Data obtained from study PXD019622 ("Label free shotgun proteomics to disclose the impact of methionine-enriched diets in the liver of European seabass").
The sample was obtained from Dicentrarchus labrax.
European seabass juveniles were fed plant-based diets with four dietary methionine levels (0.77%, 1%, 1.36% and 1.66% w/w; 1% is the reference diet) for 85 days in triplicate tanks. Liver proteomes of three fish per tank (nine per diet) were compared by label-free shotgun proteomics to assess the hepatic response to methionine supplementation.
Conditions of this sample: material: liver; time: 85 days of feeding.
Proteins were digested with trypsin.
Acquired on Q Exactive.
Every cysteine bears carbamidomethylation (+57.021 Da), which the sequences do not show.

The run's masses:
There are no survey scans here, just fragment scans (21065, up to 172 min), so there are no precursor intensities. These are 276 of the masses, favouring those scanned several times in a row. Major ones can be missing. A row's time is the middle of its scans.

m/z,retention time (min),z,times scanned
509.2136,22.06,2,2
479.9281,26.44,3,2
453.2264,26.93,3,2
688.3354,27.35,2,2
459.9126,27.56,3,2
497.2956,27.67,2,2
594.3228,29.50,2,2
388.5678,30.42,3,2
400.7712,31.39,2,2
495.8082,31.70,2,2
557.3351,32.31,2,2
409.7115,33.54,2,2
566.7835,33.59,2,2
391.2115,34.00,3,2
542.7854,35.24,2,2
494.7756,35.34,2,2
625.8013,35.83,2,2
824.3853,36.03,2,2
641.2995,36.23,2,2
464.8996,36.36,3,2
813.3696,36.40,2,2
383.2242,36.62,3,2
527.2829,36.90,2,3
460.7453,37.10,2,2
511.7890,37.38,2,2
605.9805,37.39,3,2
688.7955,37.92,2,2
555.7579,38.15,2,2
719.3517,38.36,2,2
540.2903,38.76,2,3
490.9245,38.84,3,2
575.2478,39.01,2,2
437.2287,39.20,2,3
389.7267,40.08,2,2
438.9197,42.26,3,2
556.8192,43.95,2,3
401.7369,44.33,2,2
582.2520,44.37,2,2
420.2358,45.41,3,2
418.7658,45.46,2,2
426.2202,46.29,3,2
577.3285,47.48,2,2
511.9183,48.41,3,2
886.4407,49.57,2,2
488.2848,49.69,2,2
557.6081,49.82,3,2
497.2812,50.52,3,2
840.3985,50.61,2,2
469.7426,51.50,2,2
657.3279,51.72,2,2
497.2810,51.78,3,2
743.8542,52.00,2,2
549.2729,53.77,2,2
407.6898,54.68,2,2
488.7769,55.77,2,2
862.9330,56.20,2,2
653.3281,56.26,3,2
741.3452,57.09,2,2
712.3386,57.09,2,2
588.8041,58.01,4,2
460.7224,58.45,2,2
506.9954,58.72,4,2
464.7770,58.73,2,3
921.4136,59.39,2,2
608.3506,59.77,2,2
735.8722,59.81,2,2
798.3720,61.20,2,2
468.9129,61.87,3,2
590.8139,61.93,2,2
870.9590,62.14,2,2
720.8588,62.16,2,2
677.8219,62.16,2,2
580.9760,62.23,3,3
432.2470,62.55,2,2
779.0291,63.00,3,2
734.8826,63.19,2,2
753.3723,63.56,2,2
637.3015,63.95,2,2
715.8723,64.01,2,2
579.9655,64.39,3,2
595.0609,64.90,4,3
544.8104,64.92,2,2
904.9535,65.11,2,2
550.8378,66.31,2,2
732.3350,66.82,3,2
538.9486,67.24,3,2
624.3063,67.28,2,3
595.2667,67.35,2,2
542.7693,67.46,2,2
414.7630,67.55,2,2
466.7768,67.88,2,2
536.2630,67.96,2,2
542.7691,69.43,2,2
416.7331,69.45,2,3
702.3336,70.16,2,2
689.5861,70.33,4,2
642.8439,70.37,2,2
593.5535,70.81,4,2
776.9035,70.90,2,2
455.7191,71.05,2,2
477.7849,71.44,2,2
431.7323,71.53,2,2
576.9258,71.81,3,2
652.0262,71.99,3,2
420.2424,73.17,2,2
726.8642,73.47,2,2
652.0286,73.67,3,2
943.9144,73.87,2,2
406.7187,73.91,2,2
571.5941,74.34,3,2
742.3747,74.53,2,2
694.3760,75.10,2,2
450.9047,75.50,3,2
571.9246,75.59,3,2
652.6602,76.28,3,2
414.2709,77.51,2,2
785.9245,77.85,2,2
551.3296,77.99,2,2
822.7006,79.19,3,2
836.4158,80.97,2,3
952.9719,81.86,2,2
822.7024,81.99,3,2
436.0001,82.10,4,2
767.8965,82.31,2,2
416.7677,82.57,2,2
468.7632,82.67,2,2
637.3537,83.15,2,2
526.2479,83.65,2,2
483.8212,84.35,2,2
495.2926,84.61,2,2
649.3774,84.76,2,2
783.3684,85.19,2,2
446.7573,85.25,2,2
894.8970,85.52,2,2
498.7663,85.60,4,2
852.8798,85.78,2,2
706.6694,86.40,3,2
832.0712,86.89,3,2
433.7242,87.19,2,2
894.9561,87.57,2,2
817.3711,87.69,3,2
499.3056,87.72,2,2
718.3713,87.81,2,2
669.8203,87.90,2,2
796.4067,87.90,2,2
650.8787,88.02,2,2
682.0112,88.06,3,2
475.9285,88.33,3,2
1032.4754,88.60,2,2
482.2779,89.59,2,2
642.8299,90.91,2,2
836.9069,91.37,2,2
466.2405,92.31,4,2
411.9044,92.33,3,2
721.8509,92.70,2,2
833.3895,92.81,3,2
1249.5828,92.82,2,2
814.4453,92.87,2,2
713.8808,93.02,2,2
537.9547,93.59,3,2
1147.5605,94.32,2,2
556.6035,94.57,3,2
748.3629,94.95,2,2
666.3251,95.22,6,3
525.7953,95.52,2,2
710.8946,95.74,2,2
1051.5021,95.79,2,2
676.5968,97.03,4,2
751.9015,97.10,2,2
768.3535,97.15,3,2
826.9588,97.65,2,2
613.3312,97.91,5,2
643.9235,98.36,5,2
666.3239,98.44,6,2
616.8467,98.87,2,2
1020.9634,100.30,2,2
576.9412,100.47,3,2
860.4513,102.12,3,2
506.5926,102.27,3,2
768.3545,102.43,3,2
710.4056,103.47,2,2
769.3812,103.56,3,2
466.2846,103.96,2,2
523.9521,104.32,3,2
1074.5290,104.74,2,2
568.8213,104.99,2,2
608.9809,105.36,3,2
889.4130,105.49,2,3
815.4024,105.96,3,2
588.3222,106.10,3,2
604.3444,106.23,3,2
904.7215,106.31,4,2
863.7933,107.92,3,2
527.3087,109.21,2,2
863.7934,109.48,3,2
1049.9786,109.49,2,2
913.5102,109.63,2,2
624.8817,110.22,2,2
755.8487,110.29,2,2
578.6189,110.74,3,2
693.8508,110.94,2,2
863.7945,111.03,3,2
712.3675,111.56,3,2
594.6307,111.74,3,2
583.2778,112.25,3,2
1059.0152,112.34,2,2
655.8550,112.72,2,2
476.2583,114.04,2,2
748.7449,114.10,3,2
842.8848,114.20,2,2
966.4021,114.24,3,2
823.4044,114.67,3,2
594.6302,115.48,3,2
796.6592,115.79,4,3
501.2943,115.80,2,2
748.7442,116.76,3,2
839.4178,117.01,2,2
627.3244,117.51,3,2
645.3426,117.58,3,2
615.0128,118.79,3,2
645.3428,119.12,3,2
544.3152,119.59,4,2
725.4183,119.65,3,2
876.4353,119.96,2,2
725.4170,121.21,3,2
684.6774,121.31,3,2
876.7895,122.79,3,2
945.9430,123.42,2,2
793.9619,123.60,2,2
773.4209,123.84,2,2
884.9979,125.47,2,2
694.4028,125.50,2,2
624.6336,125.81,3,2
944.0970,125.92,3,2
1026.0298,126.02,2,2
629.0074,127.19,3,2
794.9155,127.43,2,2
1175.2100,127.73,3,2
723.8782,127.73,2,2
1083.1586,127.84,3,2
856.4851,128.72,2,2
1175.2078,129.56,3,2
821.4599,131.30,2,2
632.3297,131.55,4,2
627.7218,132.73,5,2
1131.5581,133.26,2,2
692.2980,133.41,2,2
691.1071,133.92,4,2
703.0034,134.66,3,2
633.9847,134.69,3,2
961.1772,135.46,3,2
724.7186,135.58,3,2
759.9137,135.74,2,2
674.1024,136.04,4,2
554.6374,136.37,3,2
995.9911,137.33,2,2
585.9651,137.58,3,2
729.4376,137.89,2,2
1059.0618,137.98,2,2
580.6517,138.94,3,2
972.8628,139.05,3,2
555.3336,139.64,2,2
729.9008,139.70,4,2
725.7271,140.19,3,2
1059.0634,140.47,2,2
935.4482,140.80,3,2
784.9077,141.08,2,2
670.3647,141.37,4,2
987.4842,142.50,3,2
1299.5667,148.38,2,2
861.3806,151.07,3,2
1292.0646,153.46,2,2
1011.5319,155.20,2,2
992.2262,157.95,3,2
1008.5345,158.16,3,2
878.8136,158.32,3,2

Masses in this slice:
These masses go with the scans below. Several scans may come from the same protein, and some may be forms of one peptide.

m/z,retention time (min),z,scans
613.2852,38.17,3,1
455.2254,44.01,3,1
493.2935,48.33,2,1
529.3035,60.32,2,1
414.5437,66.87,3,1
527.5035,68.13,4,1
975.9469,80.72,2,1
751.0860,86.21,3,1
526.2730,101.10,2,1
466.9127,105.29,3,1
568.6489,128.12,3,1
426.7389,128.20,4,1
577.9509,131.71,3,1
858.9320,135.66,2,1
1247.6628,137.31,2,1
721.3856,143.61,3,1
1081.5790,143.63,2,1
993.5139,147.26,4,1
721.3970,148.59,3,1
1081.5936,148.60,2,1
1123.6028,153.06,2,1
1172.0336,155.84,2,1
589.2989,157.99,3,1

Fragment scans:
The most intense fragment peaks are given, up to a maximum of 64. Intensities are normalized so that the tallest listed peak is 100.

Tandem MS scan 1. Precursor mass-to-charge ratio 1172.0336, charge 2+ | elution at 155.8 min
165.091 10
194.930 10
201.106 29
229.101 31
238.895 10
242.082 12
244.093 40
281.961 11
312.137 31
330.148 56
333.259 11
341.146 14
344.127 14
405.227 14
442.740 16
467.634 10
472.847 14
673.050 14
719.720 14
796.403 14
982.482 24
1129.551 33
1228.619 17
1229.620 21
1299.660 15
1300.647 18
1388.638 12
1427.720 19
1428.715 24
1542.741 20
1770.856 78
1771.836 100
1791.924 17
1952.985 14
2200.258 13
Ion assignments:
| m/z | ion |
|---|---|
| 244.093 | b2 |
| 312.137 | int(PMT-H2O) |
| 330.148 | int(PMT) |
| 341.146 | b3 |
| 344.127 | int(PMD) |
| 405.227 | y3 |
| 796.403 | y6 |
| 982.482 | y7 |
| 1129.551 | y8 |
| 1228.619 | y9 |
| 1229.620 | y9 iso1 |
| 1299.660 | y10 |
| 1427.720 | y11 |
| 1428.715 | y11 iso1 |
| 1542.741 | y12 |
Candidates, best first:
1. DQPMTPMDQAVFWVEYVMR	confident, 99%

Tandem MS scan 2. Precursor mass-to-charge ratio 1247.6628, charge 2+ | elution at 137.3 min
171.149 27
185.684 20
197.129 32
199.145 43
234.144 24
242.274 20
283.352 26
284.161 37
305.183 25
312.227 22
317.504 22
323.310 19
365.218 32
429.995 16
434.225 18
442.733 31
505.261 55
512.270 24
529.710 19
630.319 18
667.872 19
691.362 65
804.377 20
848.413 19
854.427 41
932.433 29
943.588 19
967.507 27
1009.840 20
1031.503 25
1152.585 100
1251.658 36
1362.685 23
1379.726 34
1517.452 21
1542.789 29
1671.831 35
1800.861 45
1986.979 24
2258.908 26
Ion assignments:
| m/z | ion |
|---|---|
| 171.149 | a2 |
| 197.129 | int(PV) |
| 199.145 | b2 |
| 234.144 | y2 |
| 284.161 | int(PVS) |
| 305.183 | y3 |
| 312.227 | b3 |
| 434.225 | y4 |
| 505.261 | y5 |
| 512.270 | int(PVSVE) |
| 691.362 | y7 |
| 854.427 | y8 |
| 967.507 | y9 |
| 1152.585 | y11 |
| 1251.658 | y12 |
| 1362.685 | y13-NH3 |
| 1379.726 | y13 |
| 1542.789 | y14 |
| 1671.831 | y15 |
| 1800.861 | y16 |
| 1986.979 | y18 |
Candidates, best first:
1. VVLPVSVEEYQVGQLYSVAEASK	confident, 99%

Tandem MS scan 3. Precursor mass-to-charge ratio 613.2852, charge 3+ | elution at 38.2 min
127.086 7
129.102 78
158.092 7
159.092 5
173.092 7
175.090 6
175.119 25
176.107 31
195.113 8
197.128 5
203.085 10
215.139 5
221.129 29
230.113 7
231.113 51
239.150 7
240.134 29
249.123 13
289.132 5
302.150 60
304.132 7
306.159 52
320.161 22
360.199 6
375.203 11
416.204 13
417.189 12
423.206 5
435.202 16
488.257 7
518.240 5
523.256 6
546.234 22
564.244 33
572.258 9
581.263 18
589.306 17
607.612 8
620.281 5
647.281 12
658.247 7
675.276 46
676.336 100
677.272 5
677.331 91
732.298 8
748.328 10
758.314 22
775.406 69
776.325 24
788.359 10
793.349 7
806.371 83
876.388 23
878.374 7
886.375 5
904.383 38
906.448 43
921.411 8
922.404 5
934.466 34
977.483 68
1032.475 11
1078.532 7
Ion assignments:
| m/z | ion |
|---|---|
| 158.092 | y1-NH3 |
| 175.119 | y1 |
| 230.113 | int(TQ) |
| 289.132 | y2-NH3 |
| 306.159 | y2 |
| 417.189 | b3 |
| 435.202 | y3 |
| 518.240 | a4 |
| 523.256 | y8-NH3++ |
| 546.234 | b4 |
| 564.244 | y4 |
| 572.258 | b9-H2O++ |
| 581.263 | b9++ |
| 607.612 | prec-NH3+++ |
| 647.281 | a5 |
| 658.247 | b5-NH3 |
| 675.276 | b5 |
| 677.331 | y5 |
| 748.328 | a6 |
| 758.314 | b6-H2O |
| 776.325 | b6 |
| 788.359 | y6-H2O |
| 806.371 | y6 |
| 876.388 | a7 |
| 886.375 | b7-H2O |
| 904.383 | b7 |
| 934.466 | y7 |
| 1032.475 | b8 |
Candidates, best first:
1. RMEEETQKELEEMR	confident, 99%

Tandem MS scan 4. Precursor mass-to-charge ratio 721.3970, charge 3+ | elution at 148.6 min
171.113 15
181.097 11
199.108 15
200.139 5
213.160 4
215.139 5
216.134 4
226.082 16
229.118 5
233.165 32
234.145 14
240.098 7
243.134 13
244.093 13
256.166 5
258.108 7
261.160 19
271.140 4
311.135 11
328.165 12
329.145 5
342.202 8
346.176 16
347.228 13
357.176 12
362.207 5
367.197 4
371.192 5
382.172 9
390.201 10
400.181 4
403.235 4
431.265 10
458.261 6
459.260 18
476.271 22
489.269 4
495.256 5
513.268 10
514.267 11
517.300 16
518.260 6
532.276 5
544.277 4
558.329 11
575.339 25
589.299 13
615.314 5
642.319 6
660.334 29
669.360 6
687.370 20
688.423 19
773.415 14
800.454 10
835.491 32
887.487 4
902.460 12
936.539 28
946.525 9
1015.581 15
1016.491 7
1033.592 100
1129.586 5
Ion assignments:
| m/z | ion |
|---|---|
| 171.113 | int(PT-CO) |
| 181.097 | int(PT-H2O) |
| 199.108 | int(PT) |
| 213.160 | int(LV) |
| 215.139 | int(LE-CO) |
| 216.134 | y2-H2O |
| 226.082 | int(EN-H2O) |
| 229.118 | int(VE) |
| 233.165 | a2 |
| 234.145 | y2 |
| 240.098 | int(EQ-H2O) |
| 243.134 | int(LE) |
| 244.093 | int(EN) |
| 256.166 | int(AAI) |
| 258.108 | int(EQ) |
| 261.160 | b2 |
| 271.140 | int(QAA) |
| 311.135 | int(EQA-H2O) |
| 328.165 | int(PTF-H2O) |
| 329.145 | int(EQA) |
| 342.202 | int(LVE) |
| 346.176 | int(PTF) |
| 347.228 | y3 |
| 357.176 | int(IEN) |
| 362.207 | a3 |
| 371.192 | int(LEQ) |
| 390.201 | b3 |
| 400.181 | int(EQAA) |
| 458.261 | y4-H2O |
| 459.260 | int(LPTF) |
| 476.271 | y4 |
| 489.269 | int(FLVE) |
| 517.300 | y9++ |
| 518.260 | b4 |
| 558.329 | int(PTFLV) |
| 575.339 | y5 |
| 589.299 | b5 |
| 642.319 | b6-H2O |
| 660.334 | b6 |
| 687.370 | int(PTFLVE) |
| 688.423 | y6 |
| 773.415 | b7 |
| 835.491 | y7 |
| 902.460 | b8 |
| 936.539 | y8 |
| 1015.581 | y9-H2O |
| 1033.592 | y9 |
| 1129.586 | b10 |
Candidates, best first:
1. FLEQAAIENLPTFLVELSK	confident, 99%

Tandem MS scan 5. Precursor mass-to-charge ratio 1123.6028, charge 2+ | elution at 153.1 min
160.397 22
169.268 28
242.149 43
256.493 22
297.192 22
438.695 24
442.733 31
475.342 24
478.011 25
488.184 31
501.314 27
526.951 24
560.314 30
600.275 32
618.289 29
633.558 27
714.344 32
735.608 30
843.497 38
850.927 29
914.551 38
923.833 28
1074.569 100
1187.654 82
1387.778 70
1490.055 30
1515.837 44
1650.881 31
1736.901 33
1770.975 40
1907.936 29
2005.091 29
Ion assignments:
| m/z | ion |
|---|---|
| 242.149 | b2 |
| 501.314 | y4 |
| 600.275 | b5-H2O |
| 618.289 | b5 |
| 714.344 | b6-NH3 |
| 843.497 | y7 |
| 914.551 | y8 |
| 1074.569 | y9 |
| 1187.654 | y10 |
| 1387.778 | y12 |
| 1515.837 | y13 |
| 2005.091 | y17 |
Candidates, best first:
1. IQFNDLQSLLCATLQNVLR	confident, 99%

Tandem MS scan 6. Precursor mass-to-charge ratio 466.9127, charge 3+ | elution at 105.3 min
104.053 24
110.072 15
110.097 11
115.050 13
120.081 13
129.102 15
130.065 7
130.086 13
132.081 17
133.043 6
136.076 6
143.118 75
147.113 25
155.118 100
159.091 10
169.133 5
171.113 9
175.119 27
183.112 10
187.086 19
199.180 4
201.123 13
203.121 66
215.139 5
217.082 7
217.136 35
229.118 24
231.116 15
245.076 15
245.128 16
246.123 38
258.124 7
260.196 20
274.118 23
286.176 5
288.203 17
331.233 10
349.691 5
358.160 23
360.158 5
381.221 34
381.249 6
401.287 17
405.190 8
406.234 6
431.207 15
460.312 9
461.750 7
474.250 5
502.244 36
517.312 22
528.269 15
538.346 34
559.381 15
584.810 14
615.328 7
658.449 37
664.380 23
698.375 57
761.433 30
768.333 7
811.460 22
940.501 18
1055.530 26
Ion assignments:
| m/z | ion |
|---|---|
| 104.053 | imm. M |
| 110.072 | imm. H |
| 133.043 | imm. C(cam) |
| 175.119 | y1 |
| 203.121 | a2 |
| 231.116 | b2 |
| 288.203 | y2 |
| 349.691 | y5++ |
| 358.160 | int(LDE) |
| 360.158 | int(MLD) |
| 401.287 | y3 |
| 406.234 | y6++ |
| 461.750 | y7-H2O++ |
| 528.269 | y8++ |
| 538.346 | y4 |
| 584.810 | y9++ |
| 698.375 | y5 |
| 811.460 | y6 |
| 940.501 | y7 |
| 1055.530 | y8 |
Candidates, best first:
1. VMLDELCHLIR	confident, 99%

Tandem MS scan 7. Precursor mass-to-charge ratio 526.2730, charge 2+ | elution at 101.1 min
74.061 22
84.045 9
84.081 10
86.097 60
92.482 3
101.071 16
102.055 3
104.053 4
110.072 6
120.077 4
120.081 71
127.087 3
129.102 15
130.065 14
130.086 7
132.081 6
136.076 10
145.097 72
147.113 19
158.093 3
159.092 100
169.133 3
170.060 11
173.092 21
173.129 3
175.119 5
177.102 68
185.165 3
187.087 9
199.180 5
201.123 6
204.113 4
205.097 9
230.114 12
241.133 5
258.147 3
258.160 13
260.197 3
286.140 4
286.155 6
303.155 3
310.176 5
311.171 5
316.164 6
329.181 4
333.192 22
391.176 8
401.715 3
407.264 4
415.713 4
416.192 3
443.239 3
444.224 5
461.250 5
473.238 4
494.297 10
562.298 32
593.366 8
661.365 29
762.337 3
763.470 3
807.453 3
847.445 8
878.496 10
Ion assignments:
| m/z | ion |
|---|---|
| 74.061 | imm. T |
| 84.045 | imm. Q-NH3 |
| 84.081 | imm. K-NH3 |
| 101.071 | imm. Q |
| 120.081 | imm. F |
| 129.102 | y1-H2O |
| 130.086 | y1-NH3 |
| 147.113 | y1 |
| 159.092 | imm. W |
| 173.129 | int(VT-CO) |
| 177.102 | a2 |
| 187.087 | b2-H2O |
| 201.123 | int(VT) |
| 205.097 | b2 |
| 230.114 | int(TQ) |
| 258.160 | int(WV-CO) |
| 286.155 | int(WV) |
| 311.171 | int(VTQ-H2O) |
| 316.164 | y2-NH3 |
| 329.181 | int(VTQ) |
| 333.192 | y2 |
| 391.176 | b3 |
| 415.713 | y6-NH3++ |
| 416.192 | int(TQW) |
| 443.239 | y3-H2O |
| 444.224 | y3-NH3 |
| 461.250 | y3 |
| 562.298 | y4 |
| 661.365 | y5 |
| 847.445 | y6 |
Candidates, best first:
1. GFWVTQWK	confident, 99%
Probable co-eluting peptide: TADGIVSFLK, charge 2, m/z 525.79; its peaks: b2 173.092, y2 260.197, y3 407.264, y4 494.297, y5 593.366, y7 763.470, y8 878.496

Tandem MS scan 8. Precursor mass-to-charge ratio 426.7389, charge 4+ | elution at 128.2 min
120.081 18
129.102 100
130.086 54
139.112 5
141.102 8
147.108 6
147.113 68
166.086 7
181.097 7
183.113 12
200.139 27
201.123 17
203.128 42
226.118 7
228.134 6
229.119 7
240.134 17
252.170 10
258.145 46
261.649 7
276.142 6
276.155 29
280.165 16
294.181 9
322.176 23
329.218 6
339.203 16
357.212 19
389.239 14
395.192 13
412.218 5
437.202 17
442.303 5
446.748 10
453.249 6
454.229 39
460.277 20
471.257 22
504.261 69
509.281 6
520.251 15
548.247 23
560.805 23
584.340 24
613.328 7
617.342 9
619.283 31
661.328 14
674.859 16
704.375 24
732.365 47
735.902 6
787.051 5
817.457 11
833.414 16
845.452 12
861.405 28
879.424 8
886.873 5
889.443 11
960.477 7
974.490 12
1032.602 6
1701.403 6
Ion assignments:
| m/z | ion |
|---|---|
| 120.081 | imm. F |
| 129.102 | y1-H2O |
| 130.086 | y1-NH3 |
| 147.113 | y1 |
| 200.139 | a2 |
| 201.123 | int(DL-CO) |
| 228.134 | b2 |
| 229.119 | int(DL) |
| 258.145 | y2-H2O |
| 276.155 | y2 |
| 339.203 | b3-NH3 |
| 357.212 | int(LKD) |
| 389.239 | y3 |
| 446.748 | y7++ |
| 453.249 | b4-H2O |
| 454.229 | b4-NH3 |
| 460.277 | y4 |
| 471.257 | b4 |
| 504.261 | y8++ |
| 548.247 | int(DRFE) |
| 560.805 | y9++ |
| 584.340 | b5 |
| 617.342 | y10++ |
| 674.859 | y11++ |
Candidates, best first:
1. NLKDLLDRFEALEK	confident, 99%

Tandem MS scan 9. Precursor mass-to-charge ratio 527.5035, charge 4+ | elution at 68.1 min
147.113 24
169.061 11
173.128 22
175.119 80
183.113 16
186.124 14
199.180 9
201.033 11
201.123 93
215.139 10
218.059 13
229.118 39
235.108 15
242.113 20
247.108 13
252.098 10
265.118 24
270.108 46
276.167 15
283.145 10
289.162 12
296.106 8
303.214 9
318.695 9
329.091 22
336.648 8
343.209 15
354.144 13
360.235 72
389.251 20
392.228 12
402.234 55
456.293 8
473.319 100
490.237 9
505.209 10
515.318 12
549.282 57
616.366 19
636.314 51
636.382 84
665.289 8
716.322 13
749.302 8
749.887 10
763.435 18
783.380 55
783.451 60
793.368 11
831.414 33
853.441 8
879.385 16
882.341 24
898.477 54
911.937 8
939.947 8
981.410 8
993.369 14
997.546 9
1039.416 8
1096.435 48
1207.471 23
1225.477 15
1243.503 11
Ion assignments:
| m/z | ion |
|---|---|
| 175.119 | y1 |
| 186.124 | int(GK) |
| 201.123 | a2 |
| 218.059 | int(GC) |
| 229.118 | b2 |
| 247.108 | int(YT-H2O) |
| 265.118 | int(YT) |
| 303.214 | y2 |
| 318.695 | y5++ |
| 343.209 | y3-NH3 |
| 360.235 | y3 |
| 392.228 | y6++ |
| 456.293 | y4-NH3 |
| 473.319 | y4 |
| 636.382 | y5 |
| 749.887 | y12++ |
| 783.451 | y6 |
| 831.414 | y13++ |
| 898.477 | y7 |
| 939.947 | y15++ |
| 981.410 | b8 |
| 997.546 | y8 |
Candidates, best first:
1. VEGCYTRDEVDFYLGKR	confident, 99%

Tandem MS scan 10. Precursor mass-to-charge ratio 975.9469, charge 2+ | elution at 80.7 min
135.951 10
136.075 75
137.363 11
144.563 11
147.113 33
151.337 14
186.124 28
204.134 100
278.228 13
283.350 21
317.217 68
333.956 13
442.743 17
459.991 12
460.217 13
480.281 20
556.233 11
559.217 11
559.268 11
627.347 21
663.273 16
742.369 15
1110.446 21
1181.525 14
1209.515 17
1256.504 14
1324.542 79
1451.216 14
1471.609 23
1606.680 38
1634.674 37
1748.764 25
Against scan 9, this peptide measures about 156.11 Da lighter. Shifted by that mass: scan 9's y2 to 147.113 (y1 here), y3 to 204.134 (y2 here), y4 to 317.217 (y3 here), y5 to 480.281 (y4 here), y6 to 627.347 (y5 here).
Ion assignments:
| m/z | ion |
|---|---|
| 136.075 | imm. Y |
| 147.113 | y1 |
| 186.124 | y2-H2O |
| 204.134 | y2 |
| 317.217 | y3 |
| 480.281 | y4 |
| 627.347 | y5 |
| 742.369 | y6 |
| 1110.446 | b9 |
| 1181.525 | a10 |
| 1209.515 | b10 |
| 1324.542 | b11 |
| 1471.609 | b12 |
| 1606.680 | a13 |
| 1634.674 | b13 |
Candidates, best first:
1. VEGCYTRDEVDFYLGK	probable, 90%

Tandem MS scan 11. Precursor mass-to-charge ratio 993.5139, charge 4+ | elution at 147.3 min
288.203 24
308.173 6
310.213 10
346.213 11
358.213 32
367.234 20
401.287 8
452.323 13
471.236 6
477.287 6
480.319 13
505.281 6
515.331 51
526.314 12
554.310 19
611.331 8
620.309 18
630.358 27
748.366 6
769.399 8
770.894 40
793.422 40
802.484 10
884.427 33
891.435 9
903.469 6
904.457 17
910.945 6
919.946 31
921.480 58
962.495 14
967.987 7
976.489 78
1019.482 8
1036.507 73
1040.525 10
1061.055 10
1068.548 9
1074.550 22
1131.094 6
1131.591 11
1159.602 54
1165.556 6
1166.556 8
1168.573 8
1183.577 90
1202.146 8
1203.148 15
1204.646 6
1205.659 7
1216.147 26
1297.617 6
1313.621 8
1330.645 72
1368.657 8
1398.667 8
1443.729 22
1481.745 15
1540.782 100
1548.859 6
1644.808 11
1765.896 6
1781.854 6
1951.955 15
Ion assignments:
| m/z | ion |
|---|---|
| 288.203 | y2 |
| 308.173 | int(VAH) |
| 310.213 | int(IPV) |
| 346.213 | b3 |
| 358.213 | int(PLF) |
| 367.234 | int(GIPV) |
| 401.287 | y3 |
| 471.236 | int(IYHG) |
| 480.319 | int(PVLGI) |
| 505.281 | int(PLFF) |
| 515.331 | y4 |
| 526.314 | a5 |
| 554.310 | b5 |
| 611.331 | b6 |
| 620.309 | int(PLFFD) |
| 630.358 | y5 |
| 748.366 | int(PLFFDQ) |
| 769.399 | b8 |
| 770.894 | y12++ |
| 793.422 | y6 |
| 884.427 | b9 |
| 891.435 | b17++ |
| 903.469 | y7-H2O |
| 904.457 | y7-NH3 |
| 910.945 | b18-H2O++ |
| 919.946 | b18++ |
| 921.480 | y7 |
| 976.489 | b19++ |
| 1019.482 | y8-NH3 |
| 1036.507 | y8 |
| 1040.525 | b11 |
| 1074.550 | b21++ |
| 1131.094 | b22++ |
| 1131.591 | b22++ iso1 |
| 1159.602 | b23++ |
| 1165.556 | y9-H2O |
| 1166.556 | y9-NH3 |
| 1168.573 | b12 |
| 1183.577 | y9 |
| 1216.147 | b24++ |
| 1297.617 | b13 |
| 1313.621 | y10-NH3 |
| 1330.645 | y10 |
| 1368.657 | b14 |
| 1443.729 | y11 |
| 1481.745 | b15 |
| 1540.782 | y12 |
| 1644.808 | b16 |
| 1781.854 | b17 |
| 1951.955 | b19 |
Candidates, best first:
1. VFVAHGGTN(deam)GVQEAIYHGIPVLGIPLFFDQYDNLLR	confident, 98%

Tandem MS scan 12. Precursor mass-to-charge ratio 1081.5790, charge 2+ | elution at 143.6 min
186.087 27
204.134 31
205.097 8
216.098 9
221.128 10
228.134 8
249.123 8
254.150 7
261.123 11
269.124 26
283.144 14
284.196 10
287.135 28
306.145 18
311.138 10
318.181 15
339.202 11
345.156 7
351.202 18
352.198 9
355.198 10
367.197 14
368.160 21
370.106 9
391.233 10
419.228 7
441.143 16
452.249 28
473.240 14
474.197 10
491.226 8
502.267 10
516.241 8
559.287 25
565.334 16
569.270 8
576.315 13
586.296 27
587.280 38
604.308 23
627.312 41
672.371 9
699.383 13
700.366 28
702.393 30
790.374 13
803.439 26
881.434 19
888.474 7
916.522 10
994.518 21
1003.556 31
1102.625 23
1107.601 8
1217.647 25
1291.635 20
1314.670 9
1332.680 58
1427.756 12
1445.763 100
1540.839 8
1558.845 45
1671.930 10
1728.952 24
Ion assignments:
| m/z | ion |
|---|---|
| 186.087 | b2 |
| 204.134 | y2 |
| 205.097 | int(FG) |
| 216.098 | int(NT) |
| 221.128 | int(TF-CO) |
| 249.123 | int(TF) |
| 269.124 | b3-H2O |
| 284.196 | int(GLI) |
| 287.135 | b3 |
| 306.145 | int(TFG) |
| 318.181 | int(FGL) |
| 351.202 | y3 |
| 352.198 | int(LTH) |
| 419.228 | int(TFGL) |
| 452.249 | y4 |
| 474.197 | b5-NH3 |
| 491.226 | b5 |
| 565.334 | y5 |
| 576.315 | a6 |
| 586.296 | b6-H2O |
| 587.280 | b6-NH3 |
| 604.308 | b6 |
| 699.383 | b7-H2O |
| 700.366 | b7-NH3 |
| 702.393 | y6 |
| 803.439 | y7 |
| 916.522 | y8 |
| 1003.556 | y9 |
| 1102.625 | y10 |
| 1217.647 | y11 |
| 1314.670 | y12-H2O |
| 1332.680 | y12 |
| 1427.756 | y13-H2O |
| 1445.763 | y13 |
| 1540.839 | y14-H2O |
| 1558.845 | y14 |
| 1671.930 | y15 |
| 1728.952 | y16 |
Candidates, best first:
1. ANTFGLILDDVSLTHLTFGK	confident, 99%

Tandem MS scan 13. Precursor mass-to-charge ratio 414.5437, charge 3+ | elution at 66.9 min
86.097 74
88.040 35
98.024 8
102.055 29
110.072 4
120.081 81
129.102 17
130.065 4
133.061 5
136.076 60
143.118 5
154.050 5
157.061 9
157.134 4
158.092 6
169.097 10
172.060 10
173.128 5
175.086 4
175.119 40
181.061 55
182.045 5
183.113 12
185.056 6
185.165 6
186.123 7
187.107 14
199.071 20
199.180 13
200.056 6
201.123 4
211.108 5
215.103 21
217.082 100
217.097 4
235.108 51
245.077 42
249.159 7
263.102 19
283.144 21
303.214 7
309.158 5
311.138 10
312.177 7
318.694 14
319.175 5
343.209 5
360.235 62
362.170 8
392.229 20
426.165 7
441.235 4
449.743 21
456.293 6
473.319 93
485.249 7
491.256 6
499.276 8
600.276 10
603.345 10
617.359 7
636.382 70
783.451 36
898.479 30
Relative to scan 9, this peptide measures about 865.38 Da lighter. Recurring here: that scan's y2, y3, y4, y5, y5++, y6, y6++ and y7.
Ion assignments:
| m/z | ion |
|---|---|
| 86.097 | imm. L/I |
| 88.040 | a1 |
| 102.055 | imm. E |
| 120.081 | imm. F |
| 136.076 | imm. Y |
| 158.092 | y1-NH3 |
| 175.119 | y1 |
| 186.123 | int(GK) |
| 187.107 | int(VD-CO) |
| 215.103 | int(VD) |
| 217.082 | a2 |
| 235.108 | int(DF-CO) |
| 245.077 | b2 |
| 263.102 | int(DF) |
| 283.144 | int(FY-CO) |
| 303.214 | y2 |
| 311.138 | int(FY) |
| 318.694 | y5++ |
| 343.209 | y3-NH3 |
| 360.235 | y3 |
| 362.170 | int(VDF) |
| 392.229 | y6++ |
| 426.165 | int(DFY) |
| 449.743 | y7++ |
| 456.293 | y4-NH3 |
| 473.319 | y4 |
| 499.276 | y8++ |
| 636.382 | y5 |
| 783.451 | y6 |
| 898.479 | y7 |
Candidates, best first:
1. DEVDFYLGKR	confident, 99%

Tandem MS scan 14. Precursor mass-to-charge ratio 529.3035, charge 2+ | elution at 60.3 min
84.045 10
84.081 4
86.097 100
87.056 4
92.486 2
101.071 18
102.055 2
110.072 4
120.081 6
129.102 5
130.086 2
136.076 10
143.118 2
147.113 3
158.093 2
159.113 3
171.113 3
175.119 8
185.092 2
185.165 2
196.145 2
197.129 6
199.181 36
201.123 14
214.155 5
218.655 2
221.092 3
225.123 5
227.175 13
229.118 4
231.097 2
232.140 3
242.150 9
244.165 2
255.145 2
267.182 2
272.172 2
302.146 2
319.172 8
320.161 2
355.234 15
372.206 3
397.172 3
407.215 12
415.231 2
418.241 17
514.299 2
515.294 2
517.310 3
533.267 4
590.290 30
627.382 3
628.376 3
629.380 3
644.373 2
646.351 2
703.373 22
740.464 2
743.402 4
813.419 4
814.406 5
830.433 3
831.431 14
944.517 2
Ion assignments:
| m/z | ion |
|---|---|
| 84.045 | imm. Q-NH3 |
| 86.097 | imm. L/I |
| 101.071 | imm. Q |
| 143.118 | int(LG-CO) |
| 158.093 | y1-NH3 |
| 171.113 | int(LG) |
| 175.119 | y1 |
| 199.181 | a2 |
| 214.155 | int(IQ-CO) |
| 227.175 | b2 |
| 232.140 | y2 |
| 242.150 | int(IQ) |
| 302.146 | y3-NH3 |
| 319.172 | y3 |
| 355.234 | b3 |
| 407.215 | y8-H2O++ |
| 418.241 | y4 |
| 533.267 | y5 |
| 590.290 | y6 |
| 703.373 | y7 |
| 813.419 | y8-H2O |
| 814.406 | y8-NH3 |
| 831.431 | y8 |
| 944.517 | y9 |
Candidates, best first:
1. IIQLGDVSGR	confident, 99%

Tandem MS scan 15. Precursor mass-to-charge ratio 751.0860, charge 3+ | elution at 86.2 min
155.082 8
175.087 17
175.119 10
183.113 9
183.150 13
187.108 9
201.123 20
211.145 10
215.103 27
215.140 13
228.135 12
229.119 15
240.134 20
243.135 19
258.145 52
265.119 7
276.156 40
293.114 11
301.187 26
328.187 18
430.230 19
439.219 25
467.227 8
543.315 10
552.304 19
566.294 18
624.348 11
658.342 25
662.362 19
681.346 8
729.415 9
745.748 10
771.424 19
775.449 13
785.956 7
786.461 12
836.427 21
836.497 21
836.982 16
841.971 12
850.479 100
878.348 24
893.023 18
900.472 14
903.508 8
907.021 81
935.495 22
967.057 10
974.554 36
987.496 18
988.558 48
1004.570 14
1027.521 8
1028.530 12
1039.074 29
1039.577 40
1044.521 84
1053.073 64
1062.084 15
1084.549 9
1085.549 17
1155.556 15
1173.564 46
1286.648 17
Ion assignments:
| m/z | ion |
|---|---|
| 183.150 | int(PI-CO) |
| 211.145 | int(PI) |
| 215.140 | int(IE-CO) |
| 243.135 | int(IE) |
| 258.145 | y2-H2O |
| 265.119 | int(TY) |
| 276.156 | y2 |
| 293.114 | int(YE) |
| 430.230 | int(LQST) |
| 439.219 | y3 |
| 552.304 | y4 |
| 624.348 | b10++ |
| 662.362 | b5 |
| 681.346 | y5 |
| 729.415 | b12++ |
| 775.449 | b6 |
| 785.956 | b13++ |
| 786.461 | b13++ iso1 |
| 841.971 | b14-NH3++ |
| 850.479 | b14++ |
| 903.508 | b7 |
| 907.021 | b15++ |
| 988.558 | b16++ |
| 1004.570 | y8 |
| 1039.074 | y17-H2O++ |
| 1039.577 | y17-H2O++ iso1 |
| 1053.073 | b17++ |
Candidates, best first:
1. RIQTYLQSTRPIIELYEK	confident, 99%

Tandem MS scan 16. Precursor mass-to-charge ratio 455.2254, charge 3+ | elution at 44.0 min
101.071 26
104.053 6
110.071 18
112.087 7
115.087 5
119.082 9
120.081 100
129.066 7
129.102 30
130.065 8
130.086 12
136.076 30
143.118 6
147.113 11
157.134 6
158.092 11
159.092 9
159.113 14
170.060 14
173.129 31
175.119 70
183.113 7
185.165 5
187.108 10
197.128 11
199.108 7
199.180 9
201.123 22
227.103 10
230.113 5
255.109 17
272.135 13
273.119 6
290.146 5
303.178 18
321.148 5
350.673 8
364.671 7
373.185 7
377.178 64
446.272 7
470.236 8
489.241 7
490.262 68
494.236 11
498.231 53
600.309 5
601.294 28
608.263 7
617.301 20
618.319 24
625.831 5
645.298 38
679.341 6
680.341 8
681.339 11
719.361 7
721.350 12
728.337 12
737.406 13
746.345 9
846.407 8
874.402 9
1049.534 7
Ion assignments:
| m/z | ion |
|---|---|
| 101.071 | imm. Q |
| 112.087 | imm. R-NH3 |
| 120.081 | imm. F |
| 158.092 | y1-NH3 |
| 173.129 | int(LS-CO) |
| 175.119 | y1 |
| 183.113 | int(LS-H2O) |
| 199.108 | int(PE-CO) |
| 201.123 | int(LS) |
| 227.103 | int(PE) |
| 230.113 | int(TQ) |
| 255.109 | b2-NH3 |
| 272.135 | b2 |
| 273.119 | y2-NH3 |
| 290.146 | y2 |
| 364.671 | b6-H2O++ |
| 377.178 | y3 |
| 470.236 | a4 |
| 489.241 | y8-H2O++ |
| 490.262 | y4 |
| 498.231 | b4 |
| 600.309 | y5-H2O |
| 601.294 | y5-NH3 |
| 617.301 | a5 |
| 618.319 | y5 |
| 645.298 | b5 |
| 719.361 | y6 |
| 728.337 | b6-H2O |
| 746.345 | b6 |
| 846.407 | a7 |
| 874.402 | b7 |
Candidates, best first:
1. DRPEFTQLSDR	confident, 99%

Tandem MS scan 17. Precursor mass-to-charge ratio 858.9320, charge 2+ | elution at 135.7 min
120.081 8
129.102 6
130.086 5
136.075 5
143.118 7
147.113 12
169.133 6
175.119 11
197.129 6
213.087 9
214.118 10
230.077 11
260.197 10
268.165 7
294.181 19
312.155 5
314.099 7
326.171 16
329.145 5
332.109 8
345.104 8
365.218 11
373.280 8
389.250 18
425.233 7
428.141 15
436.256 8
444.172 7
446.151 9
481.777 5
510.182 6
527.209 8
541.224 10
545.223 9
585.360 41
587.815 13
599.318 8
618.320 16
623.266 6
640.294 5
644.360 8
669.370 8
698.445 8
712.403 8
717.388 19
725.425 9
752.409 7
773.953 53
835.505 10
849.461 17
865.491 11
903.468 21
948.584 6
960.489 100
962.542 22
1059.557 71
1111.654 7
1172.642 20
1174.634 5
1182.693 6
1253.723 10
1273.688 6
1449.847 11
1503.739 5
Ion assignments:
| m/z | ion |
|---|---|
| 175.119 | y1 |
| 214.118 | b2 |
| 314.099 | int(DDT-H2O) |
| 329.145 | b3 |
| 332.109 | int(DDT) |
| 345.104 | int(NDD) |
| 389.250 | y3 |
| 444.172 | b4 |
| 446.151 | int(NDDT) |
| 527.209 | b5-H2O |
| 545.223 | b5 |
| 618.320 | y5 |
| 640.294 | b6-H2O |
| 717.388 | y6 |
| 903.468 | y7 |
| 960.489 | y8 |
| 1059.557 | y9 |
| 1172.642 | y10 |
| 1273.688 | y11 |
| 1503.739 | y13 |
Candidates, best first:
1. VNDDTIVGWVNDTLR	confident, 99%
Probable co-eluting peptide: GLPPVAAYLHIPDIIK, charge 2, m/z 859.01; its peaks: y1 147.113, y2 260.197, b3 268.165, b4 365.218, y3 373.280, y5 585.360, y6 698.445, y7 835.505, y8 948.584, y9 1111.654, y10 1182.693, y11 1253.723, y13 1449.847

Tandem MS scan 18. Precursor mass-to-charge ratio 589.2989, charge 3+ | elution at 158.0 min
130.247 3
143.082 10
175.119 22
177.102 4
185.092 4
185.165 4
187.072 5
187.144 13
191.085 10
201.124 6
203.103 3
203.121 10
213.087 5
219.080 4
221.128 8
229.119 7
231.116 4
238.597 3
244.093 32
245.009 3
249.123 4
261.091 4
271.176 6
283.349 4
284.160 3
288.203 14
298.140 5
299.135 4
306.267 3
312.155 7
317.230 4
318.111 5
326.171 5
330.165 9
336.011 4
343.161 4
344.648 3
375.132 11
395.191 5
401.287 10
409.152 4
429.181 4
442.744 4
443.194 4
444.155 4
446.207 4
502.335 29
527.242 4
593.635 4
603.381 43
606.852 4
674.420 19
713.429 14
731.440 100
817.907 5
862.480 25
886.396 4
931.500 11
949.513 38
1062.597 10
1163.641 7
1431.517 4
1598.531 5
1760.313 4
Ion assignments: none made
Candidates, best first: unknown

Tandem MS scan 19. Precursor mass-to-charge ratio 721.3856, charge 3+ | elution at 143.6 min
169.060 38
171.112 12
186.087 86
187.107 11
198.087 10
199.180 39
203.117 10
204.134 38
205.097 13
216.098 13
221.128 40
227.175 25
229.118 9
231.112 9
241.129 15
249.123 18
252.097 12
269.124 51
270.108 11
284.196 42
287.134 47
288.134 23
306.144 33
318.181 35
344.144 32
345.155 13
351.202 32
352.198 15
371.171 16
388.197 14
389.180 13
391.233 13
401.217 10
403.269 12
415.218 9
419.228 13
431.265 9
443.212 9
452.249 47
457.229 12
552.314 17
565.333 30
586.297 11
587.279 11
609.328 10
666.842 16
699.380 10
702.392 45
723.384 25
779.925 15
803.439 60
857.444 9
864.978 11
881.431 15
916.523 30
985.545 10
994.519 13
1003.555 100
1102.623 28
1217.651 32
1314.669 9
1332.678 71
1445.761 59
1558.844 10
The same neutral mass as scan 12, in a different charge state and at about the same time. The peaks in common include that scan's y7, y8, y9, y10, y11, y12, y13 and y14.
Ion assignments:
| m/z | ion |
|---|---|
| 169.060 | b2-NH3 |
| 171.112 | int(GL) |
| 186.087 | b2 |
| 187.107 | y2-NH3 |
| 198.087 | int(NT-H2O) |
| 199.180 | int(LI-CO) |
| 204.134 | y2 |
| 205.097 | int(FG) |
| 216.098 | int(NT) |
| 221.128 | int(TF-CO) |
| 227.175 | int(LI) |
| 229.118 | int(LD) |
| 231.112 | int(TF-H2O) |
| 249.123 | int(TF) |
| 269.124 | b3-H2O |
| 270.108 | b3-NH3 |
| 284.196 | int(GLI) |
| 287.134 | b3 |
| 288.134 | int(TFG-H2O) |
| 306.144 | int(TFG) |
| 318.181 | int(FGL) |
| 344.144 | int(LDD) |
| 351.202 | y3 |
| 352.198 | int(LTH) |
| 415.218 | int(DVSL) |
| 419.228 | int(TFGL) |
| 431.265 | int(FGLI) |
| 443.212 | int(LDDV) |
| 452.249 | y4 |
| 457.229 | int(ILDD) |
| 565.333 | y5 |
| 586.297 | b6-H2O |
| 587.279 | b6-NH3 |
| 609.328 | y11++ |
| 666.842 | y12++ |
| 699.380 | b7-H2O |
| 702.392 | y6 |
| 723.384 | y13++ |
| 779.925 | y14++ |
| 803.439 | y7 |
| 864.978 | y16++ |
| 916.523 | y8 |
| 985.545 | y9-H2O |
| 1003.555 | y9 |
| 1102.623 | y10 |
| 1217.651 | y11 |
| 1314.669 | y12-H2O |
| 1332.678 | y12 |
| 1445.761 | y13 |
| 1558.844 | y14 |
Candidates, best first:
1. ANTFGLILDDVSLTHLTFGK	confident, 99%

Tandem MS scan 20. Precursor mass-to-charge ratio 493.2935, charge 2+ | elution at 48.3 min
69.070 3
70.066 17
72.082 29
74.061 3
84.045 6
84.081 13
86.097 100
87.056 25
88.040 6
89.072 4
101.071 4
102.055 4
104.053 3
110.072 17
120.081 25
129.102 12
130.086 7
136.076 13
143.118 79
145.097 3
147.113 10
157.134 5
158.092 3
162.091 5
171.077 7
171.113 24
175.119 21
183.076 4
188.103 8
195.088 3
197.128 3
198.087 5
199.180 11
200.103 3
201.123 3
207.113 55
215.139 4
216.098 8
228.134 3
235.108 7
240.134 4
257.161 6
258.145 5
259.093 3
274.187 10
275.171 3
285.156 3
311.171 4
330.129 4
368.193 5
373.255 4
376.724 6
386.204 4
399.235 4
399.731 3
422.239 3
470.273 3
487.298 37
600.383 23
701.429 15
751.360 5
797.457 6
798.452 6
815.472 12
Ion assignments:
| m/z | ion |
|---|---|
| 72.082 | imm. V |
| 74.061 | imm. T |
| 86.097 | imm. L/I |
| 87.056 | imm. N |
| 143.118 | a2 |
| 158.092 | y1-NH3 |
| 171.113 | b2 |
| 175.119 | y1 |
| 188.103 | int(NT-CO) |
| 197.128 | int(TI-H2O) |
| 198.087 | int(NT-H2O) |
| 215.139 | int(TI) |
| 216.098 | int(NT) |
| 228.134 | int(LN) |
| 257.161 | a3 |
| 274.187 | y2 |
| 285.156 | b3 |
| 368.193 | b4-H2O |
| 373.255 | y3 |
| 386.204 | b4 |
| 399.235 | y7-H2O++ |
| 399.731 | y7-NH3++ |
| 470.273 | y4-NH3 |
| 487.298 | y4 |
| 600.383 | y5 |
| 701.429 | y6 |
| 797.457 | y7-H2O |
| 798.452 | y7-NH3 |
| 815.472 | y7 |
Candidates, best first:
1. GLNTINVVR	confident, 99%

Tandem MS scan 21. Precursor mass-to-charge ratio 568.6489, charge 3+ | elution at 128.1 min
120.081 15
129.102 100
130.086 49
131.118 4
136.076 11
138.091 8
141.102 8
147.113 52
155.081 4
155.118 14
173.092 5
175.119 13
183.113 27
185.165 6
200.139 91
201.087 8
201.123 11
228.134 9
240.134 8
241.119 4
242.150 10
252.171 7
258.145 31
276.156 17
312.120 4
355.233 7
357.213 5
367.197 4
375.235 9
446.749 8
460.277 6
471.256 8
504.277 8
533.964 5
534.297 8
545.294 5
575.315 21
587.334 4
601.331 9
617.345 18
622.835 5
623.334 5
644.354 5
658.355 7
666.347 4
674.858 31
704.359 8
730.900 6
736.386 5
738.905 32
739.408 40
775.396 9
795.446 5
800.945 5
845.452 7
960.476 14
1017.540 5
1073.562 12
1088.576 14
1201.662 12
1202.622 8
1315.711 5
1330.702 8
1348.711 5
The same neutral mass as scan 8, in a different charge state and at about the same time. The peaks in common include that scan's b2, b4, y1, y2, y4, y7++, y10++ and y11++.
Ion assignments:
| m/z | ion |
|---|---|
| 120.081 | imm. F |
| 129.102 | y1-H2O |
| 130.086 | y1-NH3 |
| 147.113 | y1 |
| 173.092 | int(EA-CO) |
| 200.139 | a2 |
| 201.087 | int(EA) |
| 228.134 | b2 |
| 258.145 | y2-H2O |
| 276.156 | y2 |
| 357.213 | int(LKD) |
| 446.749 | y7++ |
| 460.277 | y4 |
| 471.256 | b4 |
| 617.345 | y10++ |
| 622.835 | b10++ |
| 623.334 | b10++ iso1 |
| 658.355 | b11++ |
| 666.347 | y11-NH3++ |
| 674.858 | y11++ |
| 736.386 | y6 |
| 738.905 | y12++ |
| 739.408 | y12++ iso1 |
| 795.446 | y13++ |
| 1315.711 | b11 |
| 1330.702 | y11-H2O |
| 1348.711 | y11 |
Candidates, best first:
1. NLKDLLDRFEALEK	confident, 99%

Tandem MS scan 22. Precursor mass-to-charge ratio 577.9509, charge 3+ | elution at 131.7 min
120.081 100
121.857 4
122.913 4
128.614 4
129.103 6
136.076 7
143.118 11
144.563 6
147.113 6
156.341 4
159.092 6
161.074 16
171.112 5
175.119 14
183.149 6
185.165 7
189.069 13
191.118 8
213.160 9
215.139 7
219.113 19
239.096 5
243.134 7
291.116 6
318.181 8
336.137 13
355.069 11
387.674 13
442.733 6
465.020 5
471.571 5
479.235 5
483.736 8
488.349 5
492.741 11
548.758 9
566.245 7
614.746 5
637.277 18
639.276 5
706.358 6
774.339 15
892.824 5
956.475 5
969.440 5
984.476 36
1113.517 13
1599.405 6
Ion assignments: none made
Candidates, best first: no reliable match

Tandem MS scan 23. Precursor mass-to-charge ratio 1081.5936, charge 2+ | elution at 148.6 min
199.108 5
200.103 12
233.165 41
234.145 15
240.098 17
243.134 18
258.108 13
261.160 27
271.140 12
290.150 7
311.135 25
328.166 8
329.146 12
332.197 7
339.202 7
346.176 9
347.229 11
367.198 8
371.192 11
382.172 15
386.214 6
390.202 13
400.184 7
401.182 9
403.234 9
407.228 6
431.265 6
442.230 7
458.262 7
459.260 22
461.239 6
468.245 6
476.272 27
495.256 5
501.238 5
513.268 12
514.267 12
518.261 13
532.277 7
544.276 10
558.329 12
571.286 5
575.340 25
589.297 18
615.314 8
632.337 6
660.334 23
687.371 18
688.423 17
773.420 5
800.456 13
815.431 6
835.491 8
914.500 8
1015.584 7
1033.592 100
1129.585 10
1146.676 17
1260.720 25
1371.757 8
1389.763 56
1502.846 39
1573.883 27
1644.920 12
Same neutral mass as scan 4, in a different charge state and at about the same time. The peaks in common include scan 4's b10, y2, y3, y4, y5, y6, y7 and y9.
Ion assignments:
| m/z | ion |
|---|---|
| 199.108 | int(PT) |
| 200.103 | int(QA) |
| 233.165 | a2 |
| 234.145 | y2 |
| 240.098 | int(EQ-H2O) |
| 243.134 | int(LE) |
| 258.108 | int(EQ) |
| 261.160 | b2 |
| 271.140 | int(QAA) |
| 311.135 | int(EQA-H2O) |
| 328.166 | int(PTF-H2O) |
| 329.146 | int(EQA) |
| 346.176 | int(PTF) |
| 347.229 | y3 |
| 371.192 | int(LEQ) |
| 390.202 | b3 |
| 400.184 | int(EQAA) |
| 442.230 | int(LEQA) |
| 458.262 | y4-H2O |
| 459.260 | int(LPTF) |
| 476.272 | y4 |
| 501.238 | b4-NH3 |
| 518.261 | b4 |
| 558.329 | int(PTFLV) |
| 571.286 | b5-H2O |
| 575.340 | y5 |
| 589.297 | b5 |
| 632.337 | a6 |
| 660.334 | b6 |
| 687.371 | int(PTFLVE) |
| 688.423 | y6 |
| 773.420 | b7 |
| 835.491 | y7 |
| 1015.584 | y9-H2O |
| 1033.592 | y9 |
| 1129.585 | b10 |
| 1146.676 | y10 |
| 1260.720 | y11 |
| 1371.757 | y12-H2O |
| 1389.763 | y12 |
| 1502.846 | y13 |
| 1573.883 | y14 |
| 1644.920 | y15 |
Candidates, best first:
1. FLEQAAIENLPTFLVELSK	confident, 99%

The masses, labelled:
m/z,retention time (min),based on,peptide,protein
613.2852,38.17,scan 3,RMEEETQKELEEMR,pitpnb
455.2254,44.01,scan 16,DRPEFTQLSDR,mecr
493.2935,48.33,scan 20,GLNTINVVR,mecr
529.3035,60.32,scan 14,IIQLGDVSGR,ugt5d1
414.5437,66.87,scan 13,DEVDFYLGKR,Large ribosomal subunit protein eL33 (A0A8C4F476)
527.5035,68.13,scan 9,VEGCYTRDEVDFYLGKR,Large ribosomal subunit protein eL33 (A0A8C4F476)
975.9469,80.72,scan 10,VEGCYTRDEVDFYLGK,Large ribosomal subunit protein eL33 (A0A8C4F476)
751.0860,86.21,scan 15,RIQTYLQSTRPIIELYEK,CMPK1
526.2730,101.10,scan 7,GFWVTQWK,mecr
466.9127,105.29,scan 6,VMLDELCHLIR,mecr
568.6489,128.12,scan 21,NLKDLLDRFEALEK,glutathione transferase (A0A8C4HZ74)
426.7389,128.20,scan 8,NLKDLLDRFEALEK,glutathione transferase (A0A8C4HZ74)
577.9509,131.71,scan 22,unlabelled,-
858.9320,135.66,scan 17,VNDDTIVGWVNDTLR,Calponin-homology (CH) domain-containing protein (A0A8P4KSI7)
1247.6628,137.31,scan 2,VVLPVSVEEYQVGQLYSVAEASK,pitpnb
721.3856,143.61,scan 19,ANTFGLILDDVSLTHLTFGK,Prohibitin (A0A8P4G4F4)
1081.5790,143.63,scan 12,ANTFGLILDDVSLTHLTFGK,Prohibitin (A0A8P4G4F4)
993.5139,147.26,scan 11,VFVAHGGTN(deam)GVQEAIYHGIPVLGIPLFFDQYDNLLR,ugt5d1
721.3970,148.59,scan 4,FLEQAAIENLPTFLVELSK,Importin N-terminal domain-containing protein (A0A8C4GGJ0)
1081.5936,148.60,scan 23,FLEQAAIENLPTFLVELSK,Importin N-terminal domain-containing protein (A0A8C4GGJ0)
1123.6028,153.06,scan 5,IQFNDLQSLLCATLQNVLR,Importin N-terminal domain-containing protein (A0A8C4GGJ0)
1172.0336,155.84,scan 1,DQPMTPMDQAVFWVEYVMR,ugt5d1
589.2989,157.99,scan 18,unlabelled,-

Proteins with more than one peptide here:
- Scans 1, 11 and 14: 3 peptides of UDP-glucuronosyltransferase (ugt5d1, A0A8C4DWD0). These scans cover residues 372-407, 416-425 and 453-471 of its 530 residues.
- Scans 2 and 3: 2 peptides of Phosphatidylinositol transfer protein beta isoform (pitpnb, A0A8P4G550). These scans cover residues 9-31 and 243-256 of its 269 residues.
- Scans 4, 5 and 23: 2 peptides of Importin N-terminal domain-containing protein (A0A8C4GGJ0). These scans cover residues 24-42 and 577-595 of its 878 residues.
- Scans 6, 7, 16 and 20: 4 peptides of Enoyl-[acyl-carrier-protein] reductase, mitochondrial (mecr, A0A8C4F5Y5). These scans cover residues 208-227, 309-316 and 328-338 of its 375 residues.
- Scans 9, 10 and 13: 3 peptides of Large ribosomal subunit protein eL33 (A0A8C4F476). These scans cover residues 109-125 of its 189 residues.